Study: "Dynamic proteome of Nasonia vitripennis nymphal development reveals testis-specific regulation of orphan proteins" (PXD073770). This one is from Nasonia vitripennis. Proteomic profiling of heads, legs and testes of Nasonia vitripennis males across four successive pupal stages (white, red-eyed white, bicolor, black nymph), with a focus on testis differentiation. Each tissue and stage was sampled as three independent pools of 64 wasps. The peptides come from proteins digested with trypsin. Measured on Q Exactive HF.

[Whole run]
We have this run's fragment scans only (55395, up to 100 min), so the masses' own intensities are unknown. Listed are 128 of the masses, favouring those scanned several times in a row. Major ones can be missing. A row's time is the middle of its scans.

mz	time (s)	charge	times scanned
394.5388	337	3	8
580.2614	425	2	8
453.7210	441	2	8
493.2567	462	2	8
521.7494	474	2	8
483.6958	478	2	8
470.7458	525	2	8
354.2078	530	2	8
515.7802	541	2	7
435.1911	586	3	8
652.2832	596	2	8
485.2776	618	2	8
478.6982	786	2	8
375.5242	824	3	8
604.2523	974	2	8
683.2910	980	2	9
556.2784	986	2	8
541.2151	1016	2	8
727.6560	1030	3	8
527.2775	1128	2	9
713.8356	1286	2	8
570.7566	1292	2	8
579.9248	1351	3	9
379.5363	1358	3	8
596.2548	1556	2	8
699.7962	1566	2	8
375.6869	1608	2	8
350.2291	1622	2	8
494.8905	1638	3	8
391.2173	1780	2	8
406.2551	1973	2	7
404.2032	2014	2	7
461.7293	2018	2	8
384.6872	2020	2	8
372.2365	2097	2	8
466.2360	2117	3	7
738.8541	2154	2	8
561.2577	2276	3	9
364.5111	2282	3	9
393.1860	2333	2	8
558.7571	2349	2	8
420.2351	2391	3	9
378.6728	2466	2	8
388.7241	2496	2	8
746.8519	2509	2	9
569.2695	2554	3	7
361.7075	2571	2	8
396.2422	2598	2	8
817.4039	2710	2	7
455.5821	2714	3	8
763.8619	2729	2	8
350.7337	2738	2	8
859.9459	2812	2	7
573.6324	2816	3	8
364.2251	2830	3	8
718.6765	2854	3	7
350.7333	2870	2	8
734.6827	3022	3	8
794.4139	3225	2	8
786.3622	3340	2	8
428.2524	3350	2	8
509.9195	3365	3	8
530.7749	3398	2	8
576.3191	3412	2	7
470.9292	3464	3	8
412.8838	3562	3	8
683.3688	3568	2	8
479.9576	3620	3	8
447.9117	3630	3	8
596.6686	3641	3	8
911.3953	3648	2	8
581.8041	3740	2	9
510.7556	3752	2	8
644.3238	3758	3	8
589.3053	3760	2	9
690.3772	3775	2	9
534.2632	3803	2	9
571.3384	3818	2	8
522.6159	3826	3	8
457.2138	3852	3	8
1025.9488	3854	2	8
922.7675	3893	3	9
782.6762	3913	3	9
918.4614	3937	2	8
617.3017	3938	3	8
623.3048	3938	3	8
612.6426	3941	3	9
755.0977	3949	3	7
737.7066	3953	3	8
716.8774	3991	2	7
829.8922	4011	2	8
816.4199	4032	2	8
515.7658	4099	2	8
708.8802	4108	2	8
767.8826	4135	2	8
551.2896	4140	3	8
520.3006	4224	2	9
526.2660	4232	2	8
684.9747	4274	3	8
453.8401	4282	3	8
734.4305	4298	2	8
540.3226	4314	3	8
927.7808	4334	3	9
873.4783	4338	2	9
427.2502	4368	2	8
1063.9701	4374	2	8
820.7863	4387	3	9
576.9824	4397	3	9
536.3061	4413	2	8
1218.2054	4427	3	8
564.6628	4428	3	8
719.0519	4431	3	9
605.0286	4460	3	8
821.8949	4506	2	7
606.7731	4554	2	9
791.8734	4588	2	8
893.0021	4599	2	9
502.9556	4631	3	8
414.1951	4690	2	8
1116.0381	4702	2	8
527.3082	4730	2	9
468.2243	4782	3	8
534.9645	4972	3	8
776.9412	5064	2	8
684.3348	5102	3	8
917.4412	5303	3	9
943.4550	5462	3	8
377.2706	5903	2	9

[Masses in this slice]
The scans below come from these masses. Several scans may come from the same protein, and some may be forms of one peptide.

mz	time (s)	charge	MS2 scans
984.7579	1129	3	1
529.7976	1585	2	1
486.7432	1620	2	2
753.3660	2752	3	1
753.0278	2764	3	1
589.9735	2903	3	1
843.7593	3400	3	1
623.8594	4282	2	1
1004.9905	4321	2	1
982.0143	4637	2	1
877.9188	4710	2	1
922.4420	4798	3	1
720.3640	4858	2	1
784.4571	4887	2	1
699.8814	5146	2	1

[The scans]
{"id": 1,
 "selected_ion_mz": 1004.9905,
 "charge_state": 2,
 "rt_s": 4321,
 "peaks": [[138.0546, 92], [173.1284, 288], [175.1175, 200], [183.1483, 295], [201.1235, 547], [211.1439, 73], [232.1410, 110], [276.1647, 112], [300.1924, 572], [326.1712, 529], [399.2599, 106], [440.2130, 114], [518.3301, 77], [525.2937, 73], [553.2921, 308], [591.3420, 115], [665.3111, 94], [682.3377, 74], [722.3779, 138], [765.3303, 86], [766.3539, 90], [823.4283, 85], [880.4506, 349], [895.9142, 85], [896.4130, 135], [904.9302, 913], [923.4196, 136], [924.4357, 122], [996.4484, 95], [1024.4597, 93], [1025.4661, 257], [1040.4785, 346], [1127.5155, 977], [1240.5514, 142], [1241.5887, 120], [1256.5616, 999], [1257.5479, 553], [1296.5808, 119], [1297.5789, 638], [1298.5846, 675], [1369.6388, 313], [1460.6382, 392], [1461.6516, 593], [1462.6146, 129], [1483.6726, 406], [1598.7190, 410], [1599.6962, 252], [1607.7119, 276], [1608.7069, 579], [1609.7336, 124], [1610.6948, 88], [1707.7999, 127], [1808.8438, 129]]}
Proposed sequence: VTPLDNLESC[+57.0215]GTMTTITR (0.99)
From: Uncharacterized protein (A0A7M7GC66)
Annotation:
1256.5616	y11
1127.5155	y10
904.9302	y16++
201.1235	b2
326.1712	int. PLD
1598.7190	y14
1483.6726	y13
880.4506	y8
1040.4785	y9
1369.6388	y12
553.2921	int. PLDNL
183.1483	int. PL-CO
173.1284	a2
175.1175	y1
722.3779	y6
896.4130	y16-NH3++
1808.8438	y16
591.3420	y5
440.2130	int. PLDN
276.1647	y2
895.9142	y16-H2O++
823.4283	y7
682.3377	int. PLDNLE
211.1439	int. PL

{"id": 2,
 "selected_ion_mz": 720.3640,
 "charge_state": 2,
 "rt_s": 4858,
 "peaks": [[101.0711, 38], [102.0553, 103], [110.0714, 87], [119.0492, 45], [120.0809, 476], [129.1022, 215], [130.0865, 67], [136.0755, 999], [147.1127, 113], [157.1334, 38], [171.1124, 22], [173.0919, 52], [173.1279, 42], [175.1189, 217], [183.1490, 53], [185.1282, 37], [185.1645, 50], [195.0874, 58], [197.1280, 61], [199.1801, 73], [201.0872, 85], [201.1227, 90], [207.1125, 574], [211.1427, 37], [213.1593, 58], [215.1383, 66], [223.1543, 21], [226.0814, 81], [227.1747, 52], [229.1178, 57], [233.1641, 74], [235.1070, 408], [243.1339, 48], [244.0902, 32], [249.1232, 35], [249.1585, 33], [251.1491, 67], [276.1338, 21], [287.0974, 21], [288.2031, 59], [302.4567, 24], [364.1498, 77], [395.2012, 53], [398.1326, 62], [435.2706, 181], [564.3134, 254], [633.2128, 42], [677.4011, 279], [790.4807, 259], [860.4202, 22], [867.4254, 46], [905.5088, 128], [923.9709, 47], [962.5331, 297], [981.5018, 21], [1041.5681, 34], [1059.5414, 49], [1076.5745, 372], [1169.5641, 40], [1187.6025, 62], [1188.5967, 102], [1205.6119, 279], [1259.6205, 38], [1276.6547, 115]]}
Proposed sequence: YAENGDLLEFIR (0.99)
From: Protein kinase domain-containing protein (100115217, A0A7M7HAA4)
Annotation:
136.0755	imm Y
207.1125	a2
120.0809	imm F
235.1070	b2
1076.5745	y9
962.5331	y8
677.4011	y5
1205.6119	y10
790.4807	y6
564.3134	y4
175.1189	y1
435.2706	y3
905.5088	y7
1276.6547	y11
102.0553	imm E
1188.5967	y10-NH3
201.1227	int. DL-CO
201.0872	int. AE
364.1498	b3
199.1801	int. LL-CO
215.1383	int. LE-CO
1187.6025	y10-H2O
288.2031	y2
229.1178	int. DL
227.1747	int. LL
173.0919	int. AE-CO
1059.5414	y9-NH3
243.1339	int. LE
633.2128	b6-NH3
1259.6205	y11-NH3
287.0974	int. NGD

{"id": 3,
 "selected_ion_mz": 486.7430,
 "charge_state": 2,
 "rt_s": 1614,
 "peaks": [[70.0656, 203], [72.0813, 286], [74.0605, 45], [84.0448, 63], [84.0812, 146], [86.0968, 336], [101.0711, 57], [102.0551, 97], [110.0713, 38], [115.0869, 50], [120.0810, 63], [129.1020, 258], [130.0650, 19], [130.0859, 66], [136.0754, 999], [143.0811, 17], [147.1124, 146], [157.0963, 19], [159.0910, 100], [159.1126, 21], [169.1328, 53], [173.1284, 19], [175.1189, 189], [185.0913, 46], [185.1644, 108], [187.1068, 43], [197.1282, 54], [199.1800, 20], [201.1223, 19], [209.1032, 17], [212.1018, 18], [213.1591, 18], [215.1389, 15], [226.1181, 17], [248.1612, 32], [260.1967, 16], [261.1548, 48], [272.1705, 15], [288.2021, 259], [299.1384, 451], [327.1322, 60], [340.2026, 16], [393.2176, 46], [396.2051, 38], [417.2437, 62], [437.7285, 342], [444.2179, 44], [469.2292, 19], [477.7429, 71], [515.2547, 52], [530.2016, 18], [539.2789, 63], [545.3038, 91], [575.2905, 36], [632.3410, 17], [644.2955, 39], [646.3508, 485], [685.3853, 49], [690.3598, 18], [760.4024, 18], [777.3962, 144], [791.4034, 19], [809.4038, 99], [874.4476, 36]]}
Proposed sequence: YYTQEIR (0.99)
From: Uncharacterized protein (A0A7M7GC66)
Annotation:
136.0754	imm Y
646.3508	y5
299.1384	a2
86.0968	imm L/I
288.2021	y2
175.1189	y1
809.4038	y6
102.0551	imm E
545.3038	y4
477.7429	precursor-H2O++
84.0448	imm E-H2O
417.2437	y3
327.1322	b2
101.0711	imm Q
74.0605	imm T
396.2051	y6-H2O++
791.4034	y6-H2O

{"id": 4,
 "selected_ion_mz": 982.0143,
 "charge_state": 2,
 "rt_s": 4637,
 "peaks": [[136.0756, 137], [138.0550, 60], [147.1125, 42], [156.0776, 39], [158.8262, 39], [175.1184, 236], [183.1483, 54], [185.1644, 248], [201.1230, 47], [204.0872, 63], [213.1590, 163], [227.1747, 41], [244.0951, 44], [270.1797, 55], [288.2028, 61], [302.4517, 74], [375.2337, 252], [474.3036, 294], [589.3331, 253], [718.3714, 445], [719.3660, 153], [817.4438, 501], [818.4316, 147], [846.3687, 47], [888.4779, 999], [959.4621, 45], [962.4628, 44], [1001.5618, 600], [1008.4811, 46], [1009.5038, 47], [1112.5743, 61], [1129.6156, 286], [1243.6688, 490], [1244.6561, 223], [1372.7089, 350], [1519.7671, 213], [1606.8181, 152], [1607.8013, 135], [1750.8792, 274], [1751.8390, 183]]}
Proposed sequence: LVGSSFENQLAVEDVSLR (0.99)
From: Probable Ufm1-specific protease 2 (100119053, A0A7M7G4X5)
Annotation:
888.4779	y8
1001.5618	y9
817.4438	y7
1243.6688	y11
718.3714	y6
1372.7089	y12
474.3036	y4
1129.6156	y10
1750.8792	y16
589.3331	y5
375.2337	y3
185.1644	a2
175.1184	y1
1519.7671	y13
213.1590	b2
1606.8181	y14
1112.5743	y10-NH3
288.2028	y2
270.1797	b3
201.1230	int. SL
962.4628	b9

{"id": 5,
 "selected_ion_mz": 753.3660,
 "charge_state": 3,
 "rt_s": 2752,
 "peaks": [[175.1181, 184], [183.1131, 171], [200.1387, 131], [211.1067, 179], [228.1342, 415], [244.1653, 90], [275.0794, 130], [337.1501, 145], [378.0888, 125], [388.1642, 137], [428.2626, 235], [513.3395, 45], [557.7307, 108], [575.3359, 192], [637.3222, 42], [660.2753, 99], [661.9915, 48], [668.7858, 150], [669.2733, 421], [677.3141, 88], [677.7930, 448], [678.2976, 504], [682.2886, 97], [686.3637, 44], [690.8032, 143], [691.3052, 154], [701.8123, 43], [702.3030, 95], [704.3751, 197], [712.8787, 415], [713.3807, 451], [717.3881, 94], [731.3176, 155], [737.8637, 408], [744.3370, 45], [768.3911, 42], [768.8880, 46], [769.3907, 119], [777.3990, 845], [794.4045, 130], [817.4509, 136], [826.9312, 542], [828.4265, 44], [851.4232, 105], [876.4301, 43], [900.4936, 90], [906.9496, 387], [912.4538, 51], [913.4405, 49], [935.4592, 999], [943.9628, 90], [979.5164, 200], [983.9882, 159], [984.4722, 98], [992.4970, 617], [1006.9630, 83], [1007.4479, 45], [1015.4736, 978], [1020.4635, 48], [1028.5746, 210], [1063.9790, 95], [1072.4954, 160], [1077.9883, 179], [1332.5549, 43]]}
Proposed sequence: LNC[+57.0215]GC[+57.0215]VESTTRPIFTTTSGR at M+1 (0.99)
From: Uncharacterized protein (A0A7M7GC66)
Annotation:
935.4592	y17++
1015.4736	y18++
777.3990	y14++
826.9312	y15++
713.3807	y13++ iso1
228.1342	b2
712.8787	y13++
906.9496	y16++
979.5164	y9
175.1181	y1
211.1067	b2-NH3
1072.4954	y19++
388.1642	b3
200.1387	a2
275.0794	int. NC[+57.0215]
378.0888	int. C[+57.0215]GC[+57.0215]
769.3907	y7
1063.9790	y19-NH3++
677.3141	y18+++
1006.9630	y18-NH3++
768.8880	y14-NH3++
768.3911	y14-H2O++

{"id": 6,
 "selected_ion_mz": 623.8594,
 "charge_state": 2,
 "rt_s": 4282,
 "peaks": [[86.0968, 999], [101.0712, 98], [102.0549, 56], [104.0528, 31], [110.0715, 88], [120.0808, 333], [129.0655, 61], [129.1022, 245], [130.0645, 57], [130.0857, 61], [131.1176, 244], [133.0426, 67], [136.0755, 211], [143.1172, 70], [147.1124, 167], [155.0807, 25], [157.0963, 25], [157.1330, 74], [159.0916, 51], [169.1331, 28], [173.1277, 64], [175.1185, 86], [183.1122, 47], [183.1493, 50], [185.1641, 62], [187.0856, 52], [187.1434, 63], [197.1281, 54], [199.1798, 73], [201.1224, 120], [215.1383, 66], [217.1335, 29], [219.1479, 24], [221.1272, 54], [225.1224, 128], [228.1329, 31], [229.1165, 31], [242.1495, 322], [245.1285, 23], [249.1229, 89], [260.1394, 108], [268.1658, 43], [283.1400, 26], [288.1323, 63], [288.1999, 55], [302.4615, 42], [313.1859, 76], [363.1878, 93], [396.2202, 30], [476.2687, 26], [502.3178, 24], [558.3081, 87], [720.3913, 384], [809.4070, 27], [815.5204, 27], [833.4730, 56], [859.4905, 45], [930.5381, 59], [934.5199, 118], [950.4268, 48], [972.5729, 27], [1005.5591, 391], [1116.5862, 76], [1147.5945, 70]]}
Proposed sequence: LQATLPFISEK (0.90)
From: Probable Ufm1-specific protease 2 (100119053, A0A7M7G4X5)
Annotation:
86.0968	imm L/I
1005.5591	y9
720.3913	y6
120.0808	imm F
242.1495	b2
129.1022	y1-H2O
147.1124	y1
225.1224	b2-NH3
201.1224	int. IS
934.5199	y8
101.0712	imm Q
363.1878	y3
558.3081	y10-H2O++
313.1859	b3
1116.5862	y10-NH3
215.1383	int. TL
173.1277	int. IS-CO
187.1434	int. TL-CO
130.0857	y1-NH3
833.4730	y7
102.0549	imm E
197.1281	int. TL-H2O
183.1122	int. IS-H2O
396.2202	b4-H2O
217.1335	int. PF-CO
476.2687	y4
245.1285	int. PF

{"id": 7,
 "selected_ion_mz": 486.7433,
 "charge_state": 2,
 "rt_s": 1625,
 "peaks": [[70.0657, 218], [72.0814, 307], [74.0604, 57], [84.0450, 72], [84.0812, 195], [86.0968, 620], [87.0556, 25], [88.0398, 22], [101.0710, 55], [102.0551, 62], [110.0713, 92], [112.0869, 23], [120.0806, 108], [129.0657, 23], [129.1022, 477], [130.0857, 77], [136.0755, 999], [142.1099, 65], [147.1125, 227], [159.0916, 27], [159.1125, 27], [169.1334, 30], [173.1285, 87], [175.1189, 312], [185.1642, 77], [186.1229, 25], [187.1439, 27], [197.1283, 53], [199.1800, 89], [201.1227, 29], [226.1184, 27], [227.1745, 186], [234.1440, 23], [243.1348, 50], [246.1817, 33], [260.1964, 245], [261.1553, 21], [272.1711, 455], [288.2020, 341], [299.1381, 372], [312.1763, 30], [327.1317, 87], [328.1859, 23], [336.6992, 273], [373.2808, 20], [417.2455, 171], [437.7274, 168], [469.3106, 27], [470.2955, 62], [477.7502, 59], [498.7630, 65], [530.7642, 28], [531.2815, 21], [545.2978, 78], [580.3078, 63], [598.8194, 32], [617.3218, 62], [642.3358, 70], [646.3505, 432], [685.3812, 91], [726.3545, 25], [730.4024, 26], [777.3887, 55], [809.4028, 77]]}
Same precursor as scan 3 and at about the same time. Shared peaks include that scan's b2, y1, y2, y3, y4, y5 and y6.
Proposed sequence: YYTQEIR (0.99)
From: Uncharacterized protein (A0A7M7GC66)
Annotation:
136.0755	imm Y
86.0968	imm L/I
646.3505	y5
299.1381	a2
288.2020	y2
175.1189	y1
417.2455	y3
327.1317	b2
545.2978	y4
809.4028	y6
84.0450	imm E-H2O
102.0551	imm E
74.0604	imm T
101.0710	imm Q
243.1348	int. EI
112.0869	imm R-NH3

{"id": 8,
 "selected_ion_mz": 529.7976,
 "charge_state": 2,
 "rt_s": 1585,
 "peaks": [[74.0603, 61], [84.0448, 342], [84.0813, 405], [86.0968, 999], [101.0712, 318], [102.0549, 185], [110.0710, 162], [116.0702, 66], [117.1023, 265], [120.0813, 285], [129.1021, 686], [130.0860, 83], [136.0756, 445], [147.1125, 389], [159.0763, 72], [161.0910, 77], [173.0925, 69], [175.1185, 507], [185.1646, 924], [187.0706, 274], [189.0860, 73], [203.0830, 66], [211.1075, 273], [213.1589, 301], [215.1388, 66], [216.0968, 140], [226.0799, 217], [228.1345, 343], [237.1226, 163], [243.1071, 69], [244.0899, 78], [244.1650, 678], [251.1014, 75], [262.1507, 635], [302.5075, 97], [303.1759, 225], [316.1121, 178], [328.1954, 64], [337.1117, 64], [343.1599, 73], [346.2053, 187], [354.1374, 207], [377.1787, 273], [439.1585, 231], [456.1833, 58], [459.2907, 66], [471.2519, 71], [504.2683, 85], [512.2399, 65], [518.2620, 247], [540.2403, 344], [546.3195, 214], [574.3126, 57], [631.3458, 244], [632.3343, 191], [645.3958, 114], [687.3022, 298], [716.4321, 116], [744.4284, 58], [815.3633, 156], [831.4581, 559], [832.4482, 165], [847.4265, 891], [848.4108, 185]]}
Proposed sequence: VQDAVSIQAK (0.99)
From: Protein kinase domain-containing protein (100115217, A0A7M7HAA4)
Annotation:
86.0968	imm L/I
129.1021	y1-H2O
831.4581	y8
84.0813	imm K-NH3
147.1125	y1
228.1345	b2
84.0448	imm Q-NH3
101.0712	imm Q
211.1075	b2-NH3
546.3195	y5
346.2053	y3
716.4321	y7
645.3958	y6
130.0860	y1-NH3
343.1599	b3
471.2519	y9-H2O++
459.2907	y4
328.1954	y3-H2O

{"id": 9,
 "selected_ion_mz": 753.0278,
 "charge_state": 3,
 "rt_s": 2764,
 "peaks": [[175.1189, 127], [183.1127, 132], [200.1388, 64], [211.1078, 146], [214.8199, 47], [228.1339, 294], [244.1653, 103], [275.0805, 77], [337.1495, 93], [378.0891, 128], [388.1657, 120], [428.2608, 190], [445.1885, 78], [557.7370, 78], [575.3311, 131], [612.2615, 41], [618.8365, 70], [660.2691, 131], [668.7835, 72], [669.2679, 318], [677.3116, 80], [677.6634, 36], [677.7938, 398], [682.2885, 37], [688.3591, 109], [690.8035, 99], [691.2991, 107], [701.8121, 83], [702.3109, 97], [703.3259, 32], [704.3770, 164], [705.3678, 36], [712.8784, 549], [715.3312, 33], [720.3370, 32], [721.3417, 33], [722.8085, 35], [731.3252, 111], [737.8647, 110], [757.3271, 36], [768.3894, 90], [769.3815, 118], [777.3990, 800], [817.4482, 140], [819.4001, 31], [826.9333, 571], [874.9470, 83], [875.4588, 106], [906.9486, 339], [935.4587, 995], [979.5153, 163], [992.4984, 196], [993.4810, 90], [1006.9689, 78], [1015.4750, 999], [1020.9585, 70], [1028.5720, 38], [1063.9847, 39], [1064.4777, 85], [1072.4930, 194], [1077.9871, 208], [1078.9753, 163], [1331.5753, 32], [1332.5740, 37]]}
Proposed sequence: LNC[+57.0215]GC[+57.0215]VESTTRPIFTTTSGR (0.99)
From: Uncharacterized protein (A0A7M7GC66)
Annotation:
1015.4750	y18++
935.4587	y17++
777.3990	y14++
826.9333	y15++
712.8784	y13++
906.9486	y16++
228.1339	b2
1072.4930	y19++
979.5153	y9
211.1078	b2-NH3
378.0891	int. C[+57.0215]GC[+57.0215]
175.1189	y1
388.1657	b3
769.3815	y7
768.3894	y14-H2O++
1064.4777	y19-NH3++ iso1
1006.9689	y18-NH3++
445.1885	b4
275.0805	int. NC[+57.0215]
618.8365	y11++
200.1388	a2
1063.9847	y19-NH3++
715.3312	y19+++

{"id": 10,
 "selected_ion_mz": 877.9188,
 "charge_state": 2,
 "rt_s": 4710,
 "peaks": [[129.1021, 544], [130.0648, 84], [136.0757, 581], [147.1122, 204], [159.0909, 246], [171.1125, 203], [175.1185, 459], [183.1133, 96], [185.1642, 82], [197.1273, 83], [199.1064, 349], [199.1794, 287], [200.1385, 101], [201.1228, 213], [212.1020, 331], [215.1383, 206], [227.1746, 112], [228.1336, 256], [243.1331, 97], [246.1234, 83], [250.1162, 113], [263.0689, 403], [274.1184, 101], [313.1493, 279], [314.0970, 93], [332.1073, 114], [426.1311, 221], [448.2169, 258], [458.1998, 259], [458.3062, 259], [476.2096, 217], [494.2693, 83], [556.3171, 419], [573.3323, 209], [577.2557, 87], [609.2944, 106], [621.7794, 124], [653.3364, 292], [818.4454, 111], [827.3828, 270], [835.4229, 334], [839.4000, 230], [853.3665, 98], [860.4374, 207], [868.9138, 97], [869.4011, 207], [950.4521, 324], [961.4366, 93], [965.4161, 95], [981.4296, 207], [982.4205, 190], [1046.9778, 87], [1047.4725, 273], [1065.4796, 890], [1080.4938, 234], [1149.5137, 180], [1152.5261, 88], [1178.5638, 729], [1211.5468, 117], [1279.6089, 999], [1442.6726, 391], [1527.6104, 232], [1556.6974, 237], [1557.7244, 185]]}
Proposed sequence: TPNYTIDDFDDLAVR (0.99)
From: Uncharacterized protein (A0A7M7GC66)
Annotation:
1279.6089	y11
1065.4796	y9
1178.5638	y10
136.0757	imm Y
175.1185	y1
1442.6726	y12
199.1064	b2
835.4229	y7
212.1020	int. PN
950.4521	y8
313.1493	b3
1047.4725	y9-H2O
827.3828	y14++
458.1998	b4-H2O
458.3062	y4
448.2169	a4
1556.6974	y13
476.2096	b4
573.3323	y5
869.4011	precursor-NH3++
215.1383	int. TI
171.1125	a2
868.9138	precursor-H2O++
577.2557	b5
197.1273	int. TI-H2O

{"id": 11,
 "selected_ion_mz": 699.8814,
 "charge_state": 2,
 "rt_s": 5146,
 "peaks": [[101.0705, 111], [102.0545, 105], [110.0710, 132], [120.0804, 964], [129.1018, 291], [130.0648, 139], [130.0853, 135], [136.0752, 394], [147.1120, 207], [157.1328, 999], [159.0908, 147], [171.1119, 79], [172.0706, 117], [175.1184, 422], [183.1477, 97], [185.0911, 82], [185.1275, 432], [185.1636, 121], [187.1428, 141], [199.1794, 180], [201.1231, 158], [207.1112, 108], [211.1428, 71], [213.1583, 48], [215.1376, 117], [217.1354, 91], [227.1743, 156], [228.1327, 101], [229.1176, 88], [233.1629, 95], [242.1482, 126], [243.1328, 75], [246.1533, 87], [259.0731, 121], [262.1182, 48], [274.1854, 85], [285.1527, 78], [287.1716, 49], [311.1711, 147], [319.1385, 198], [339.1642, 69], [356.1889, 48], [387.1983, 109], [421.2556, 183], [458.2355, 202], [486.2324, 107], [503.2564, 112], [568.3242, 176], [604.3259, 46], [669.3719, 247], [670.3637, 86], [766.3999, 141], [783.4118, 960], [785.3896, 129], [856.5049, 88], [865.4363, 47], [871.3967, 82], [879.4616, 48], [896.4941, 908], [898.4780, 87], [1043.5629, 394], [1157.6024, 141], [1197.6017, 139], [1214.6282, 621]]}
Proposed sequence: ALGNFLNTFFVR (0.99)
From: Protein kinase domain-containing protein (100115217, A0A7M7HAA4)
Annotation:
157.1328	a2
120.0804	imm F
783.4118	y6
896.4941	y7
1214.6282	y10
185.1275	b2
175.1184	y1
1043.5629	y8
669.3719	y5
319.1385	int. GNF
421.2556	y3
568.3242	y4
1157.6024	y9
1197.6017	y10-NH3
242.1482	b3
172.0706	int. GN
503.2564	b5
486.2324	b5-NH3
228.1327	int. LN
274.1854	y2
171.1119	int. LG
285.1527	int. LGN
339.1642	b4-NH3
262.1182	int. NF
879.4616	y7-NH3
356.1889	b4

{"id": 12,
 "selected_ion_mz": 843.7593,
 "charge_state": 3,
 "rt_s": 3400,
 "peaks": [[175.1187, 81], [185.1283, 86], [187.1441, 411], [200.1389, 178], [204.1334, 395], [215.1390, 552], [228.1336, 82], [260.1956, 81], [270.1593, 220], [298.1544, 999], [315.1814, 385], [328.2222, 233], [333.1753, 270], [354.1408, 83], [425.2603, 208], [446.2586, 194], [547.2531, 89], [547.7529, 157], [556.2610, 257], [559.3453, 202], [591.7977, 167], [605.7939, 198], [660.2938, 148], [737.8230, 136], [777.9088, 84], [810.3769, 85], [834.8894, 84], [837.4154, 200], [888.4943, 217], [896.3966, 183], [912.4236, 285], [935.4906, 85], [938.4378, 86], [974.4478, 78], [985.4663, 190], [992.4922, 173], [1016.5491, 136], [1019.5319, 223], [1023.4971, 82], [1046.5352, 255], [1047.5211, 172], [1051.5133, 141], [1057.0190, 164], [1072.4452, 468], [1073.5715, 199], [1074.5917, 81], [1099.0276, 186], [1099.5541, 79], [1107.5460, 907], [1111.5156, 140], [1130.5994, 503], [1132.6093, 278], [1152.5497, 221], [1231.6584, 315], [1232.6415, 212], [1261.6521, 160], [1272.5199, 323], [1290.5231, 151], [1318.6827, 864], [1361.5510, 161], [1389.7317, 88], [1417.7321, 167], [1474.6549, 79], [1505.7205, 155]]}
Proposed sequence: no reliable match
Part of the spectrum fits: WKTEDQVSHVSTGGGASLELLEGK (3+, m/z 843.43): y2 204.1334, b2 315.1814, y3 333.1753, y4 446.2586, y5 559.3453, b9 1111.5156, y12 1130.5994, y13 1231.6584, y14 1318.6827

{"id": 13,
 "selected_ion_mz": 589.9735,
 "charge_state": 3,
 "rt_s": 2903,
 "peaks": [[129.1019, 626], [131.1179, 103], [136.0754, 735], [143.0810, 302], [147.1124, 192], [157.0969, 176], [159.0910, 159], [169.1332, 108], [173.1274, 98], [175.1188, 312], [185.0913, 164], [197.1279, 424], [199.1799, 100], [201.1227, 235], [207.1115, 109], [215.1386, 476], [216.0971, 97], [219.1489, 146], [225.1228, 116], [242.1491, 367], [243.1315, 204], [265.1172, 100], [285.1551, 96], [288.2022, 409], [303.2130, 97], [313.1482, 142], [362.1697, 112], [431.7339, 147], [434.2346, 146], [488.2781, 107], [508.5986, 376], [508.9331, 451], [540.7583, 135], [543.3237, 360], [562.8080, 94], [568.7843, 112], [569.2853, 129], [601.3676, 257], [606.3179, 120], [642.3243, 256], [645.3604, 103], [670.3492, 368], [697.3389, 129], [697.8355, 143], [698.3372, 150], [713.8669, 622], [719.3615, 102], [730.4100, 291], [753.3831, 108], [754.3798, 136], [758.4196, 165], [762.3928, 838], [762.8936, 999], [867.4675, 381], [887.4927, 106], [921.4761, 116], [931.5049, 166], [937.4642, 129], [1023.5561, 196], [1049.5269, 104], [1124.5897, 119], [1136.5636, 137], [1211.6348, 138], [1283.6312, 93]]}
Proposed sequence: ELLQFSGAYNTPGNKK at M+1 (0.99)
From: Probable Ufm1-specific protease 2 (100119053, A0A7M7G4X5)
Annotation:
762.8936	y14++
136.0754	imm Y
129.1019	y1-H2O
215.1386	a2
508.9331	y14+++
543.3237	y5
642.3243	y12++
243.1315	b2
147.1124	y1
758.4196	y7
698.3372	y13-NH3++ iso1
697.8355	y13-NH3++
313.1482	int. NTP
1136.5636	y11
754.3798	y14-NH3++
569.2853	y11++ iso1
697.3389	y13-H2O++
225.1228	b2-H2O
921.4761	y8
568.7843	y11++
1049.5269	y10
216.0971	int. SGA
1283.6312	y12

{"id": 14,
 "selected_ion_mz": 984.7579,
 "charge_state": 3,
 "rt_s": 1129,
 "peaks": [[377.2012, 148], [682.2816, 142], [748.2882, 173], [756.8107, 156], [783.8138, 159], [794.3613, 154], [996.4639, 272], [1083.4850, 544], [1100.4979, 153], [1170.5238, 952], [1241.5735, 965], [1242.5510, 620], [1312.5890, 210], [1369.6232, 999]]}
Proposed sequence: HSQSNQSSQNQDNGAGAASSTTC[+57.0215]SGLETK (0.90)
From: Protein kinase domain-containing protein (100115217, A0A7M7HAA4)
Annotation:
1369.6232	y14
1241.5735	y12
1170.5238	y11
1083.4850	y10
996.4639	y9
1312.5890	y13
748.2882	b14-NH3++
783.8138	b15-NH3++
756.8107	b14++
794.3613	y7
377.2012	y3
682.2816	b6

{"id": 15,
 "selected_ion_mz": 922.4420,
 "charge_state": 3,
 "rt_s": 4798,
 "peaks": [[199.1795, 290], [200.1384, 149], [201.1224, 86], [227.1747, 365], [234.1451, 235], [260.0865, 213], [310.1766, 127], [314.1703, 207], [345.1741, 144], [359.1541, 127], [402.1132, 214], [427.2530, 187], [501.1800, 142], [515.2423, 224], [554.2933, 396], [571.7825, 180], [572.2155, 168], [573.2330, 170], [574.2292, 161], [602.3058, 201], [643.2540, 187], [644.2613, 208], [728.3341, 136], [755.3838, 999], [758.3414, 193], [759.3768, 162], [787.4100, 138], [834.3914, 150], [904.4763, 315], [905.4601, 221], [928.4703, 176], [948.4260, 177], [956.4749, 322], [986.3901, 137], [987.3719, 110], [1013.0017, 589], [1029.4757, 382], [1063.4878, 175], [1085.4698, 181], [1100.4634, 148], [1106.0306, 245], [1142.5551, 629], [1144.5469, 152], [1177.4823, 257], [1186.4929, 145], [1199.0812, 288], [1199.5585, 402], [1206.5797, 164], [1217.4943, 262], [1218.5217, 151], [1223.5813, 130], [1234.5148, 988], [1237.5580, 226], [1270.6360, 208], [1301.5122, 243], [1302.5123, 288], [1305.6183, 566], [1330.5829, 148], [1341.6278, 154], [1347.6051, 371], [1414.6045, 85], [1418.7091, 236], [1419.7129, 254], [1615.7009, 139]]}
Proposed sequence: VAFHFPQSDIYLLGNDNNEDLESK (0.90)
From: Probable Ufm1-specific protease 2 (100119053, A0A7M7G4X5)
Annotation:
1234.5148	y11
1142.5551	b10
1305.6183	b11
1029.4757	b9
1347.6051	y12
1217.4943	y11-NH3
1177.4823	y10
1419.7129	b12 iso1
1418.7091	b12
234.1451	y2
515.2423	b9++
602.3058	b5
571.7825	b10++
948.4260	y8
834.3914	y7
1330.5829	y12-NH3
345.1741	y3-H2O

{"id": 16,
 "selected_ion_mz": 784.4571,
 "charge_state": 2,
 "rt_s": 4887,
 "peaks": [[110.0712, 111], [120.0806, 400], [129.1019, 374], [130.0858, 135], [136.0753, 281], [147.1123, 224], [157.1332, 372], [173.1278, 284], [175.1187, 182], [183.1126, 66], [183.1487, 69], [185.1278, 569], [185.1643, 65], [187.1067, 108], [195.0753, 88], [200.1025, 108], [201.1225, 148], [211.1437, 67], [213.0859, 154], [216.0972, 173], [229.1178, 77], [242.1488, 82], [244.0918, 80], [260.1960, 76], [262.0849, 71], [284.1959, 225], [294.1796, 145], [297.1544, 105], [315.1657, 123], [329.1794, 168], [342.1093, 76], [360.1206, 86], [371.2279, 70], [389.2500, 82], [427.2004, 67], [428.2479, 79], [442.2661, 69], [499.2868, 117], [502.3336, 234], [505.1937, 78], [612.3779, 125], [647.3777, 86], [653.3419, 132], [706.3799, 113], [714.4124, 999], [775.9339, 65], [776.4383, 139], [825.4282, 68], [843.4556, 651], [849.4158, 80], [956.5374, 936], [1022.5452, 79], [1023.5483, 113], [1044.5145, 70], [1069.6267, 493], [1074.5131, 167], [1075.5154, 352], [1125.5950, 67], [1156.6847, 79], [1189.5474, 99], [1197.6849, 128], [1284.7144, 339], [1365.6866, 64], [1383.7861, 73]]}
Proposed sequence: AIVSQLLEPDITLR (0.99)
From: Protein kinase domain-containing protein (100115217, A0A7M7HAA4)
Annotation:
714.4124	y6
956.5374	y8
843.4556	y7
185.1278	b2
1069.6267	y9
157.1332	a2
1284.7144	y11
502.3336	y4
284.1959	b3
175.1187	y1
216.0972	int. SQ
329.1794	int. SQL
213.0859	int. PD
201.1225	int. DI-CO
1197.6849	y10
315.1657	int. VSQ
499.2868	b5
187.1067	int. VS
297.1544	int. VSQ-H2O
389.2500	y3
242.1488	int. QL
428.2479	int. IVSQ
229.1178	int. DI
1383.7861	y12
371.2279	b4
442.2661	int. SQLL

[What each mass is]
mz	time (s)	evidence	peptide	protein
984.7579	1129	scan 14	HSQSNQSSQNQDNGAGAASSTTC[+57.0215]SGLETK	Protein kinase domain-containing protein (A0A7M7HAA4)
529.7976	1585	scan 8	VQDAVSIQAK	Protein kinase domain-containing protein (A0A7M7HAA4)
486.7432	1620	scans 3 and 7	YYTQEIR	Uncharacterized protein (A0A7M7GC66)
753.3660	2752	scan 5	LNC[+57.0215]GC[+57.0215]VESTTRPIFTTTSGR at M+1	Uncharacterized protein (A0A7M7GC66)
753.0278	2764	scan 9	LNC[+57.0215]GC[+57.0215]VESTTRPIFTTTSGR	Uncharacterized protein (A0A7M7GC66)
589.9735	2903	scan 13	ELLQFSGAYNTPGNKK at M+1	Probable Ufm1-specific protease 2 (A0A7M7G4X5)
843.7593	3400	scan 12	unknown	-
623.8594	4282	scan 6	LQATLPFISEK	Probable Ufm1-specific protease 2 (A0A7M7G4X5)
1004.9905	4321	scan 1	VTPLDNLESC[+57.0215]GTMTTITR	Uncharacterized protein (A0A7M7GC66)
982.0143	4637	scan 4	LVGSSFENQLAVEDVSLR	Probable Ufm1-specific protease 2 (A0A7M7G4X5)
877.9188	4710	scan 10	TPNYTIDDFDDLAVR	Uncharacterized protein (A0A7M7GC66)
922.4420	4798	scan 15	VAFHFPQSDIYLLGNDNNEDLESK	Probable Ufm1-specific protease 2 (A0A7M7G4X5)
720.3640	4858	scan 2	YAENGDLLEFIR	Protein kinase domain-containing protein (A0A7M7HAA4)
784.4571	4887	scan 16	AIVSQLLEPDITLR	Protein kinase domain-containing protein (A0A7M7HAA4)
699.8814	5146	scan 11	ALGNFLNTFFVR	Protein kinase domain-containing protein (A0A7M7HAA4)

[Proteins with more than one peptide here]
- Scans 1, 3, 5, 7, 9 and 10: 4 peptides of Uncharacterized protein (A0A7M7GC66). These scans cover residues 125-139, 186-192 and 222-259 of its 341 residues.
- Scans 2, 8, 11, 14 and 16: 5 peptides of Protein kinase domain-containing protein (100115217, A0A7M7HAA4). These scans cover residues 60-71, 103-114, 250-273 and 297-325 of its 355 residues.
- Scans 4, 6, 13 and 15: 4 peptides of Probable Ufm1-specific protease 2 (100119053, A0A7M7G4X5). These scans cover residues 136-146, 165-188, 192-207 and 287-304 of its 577 residues.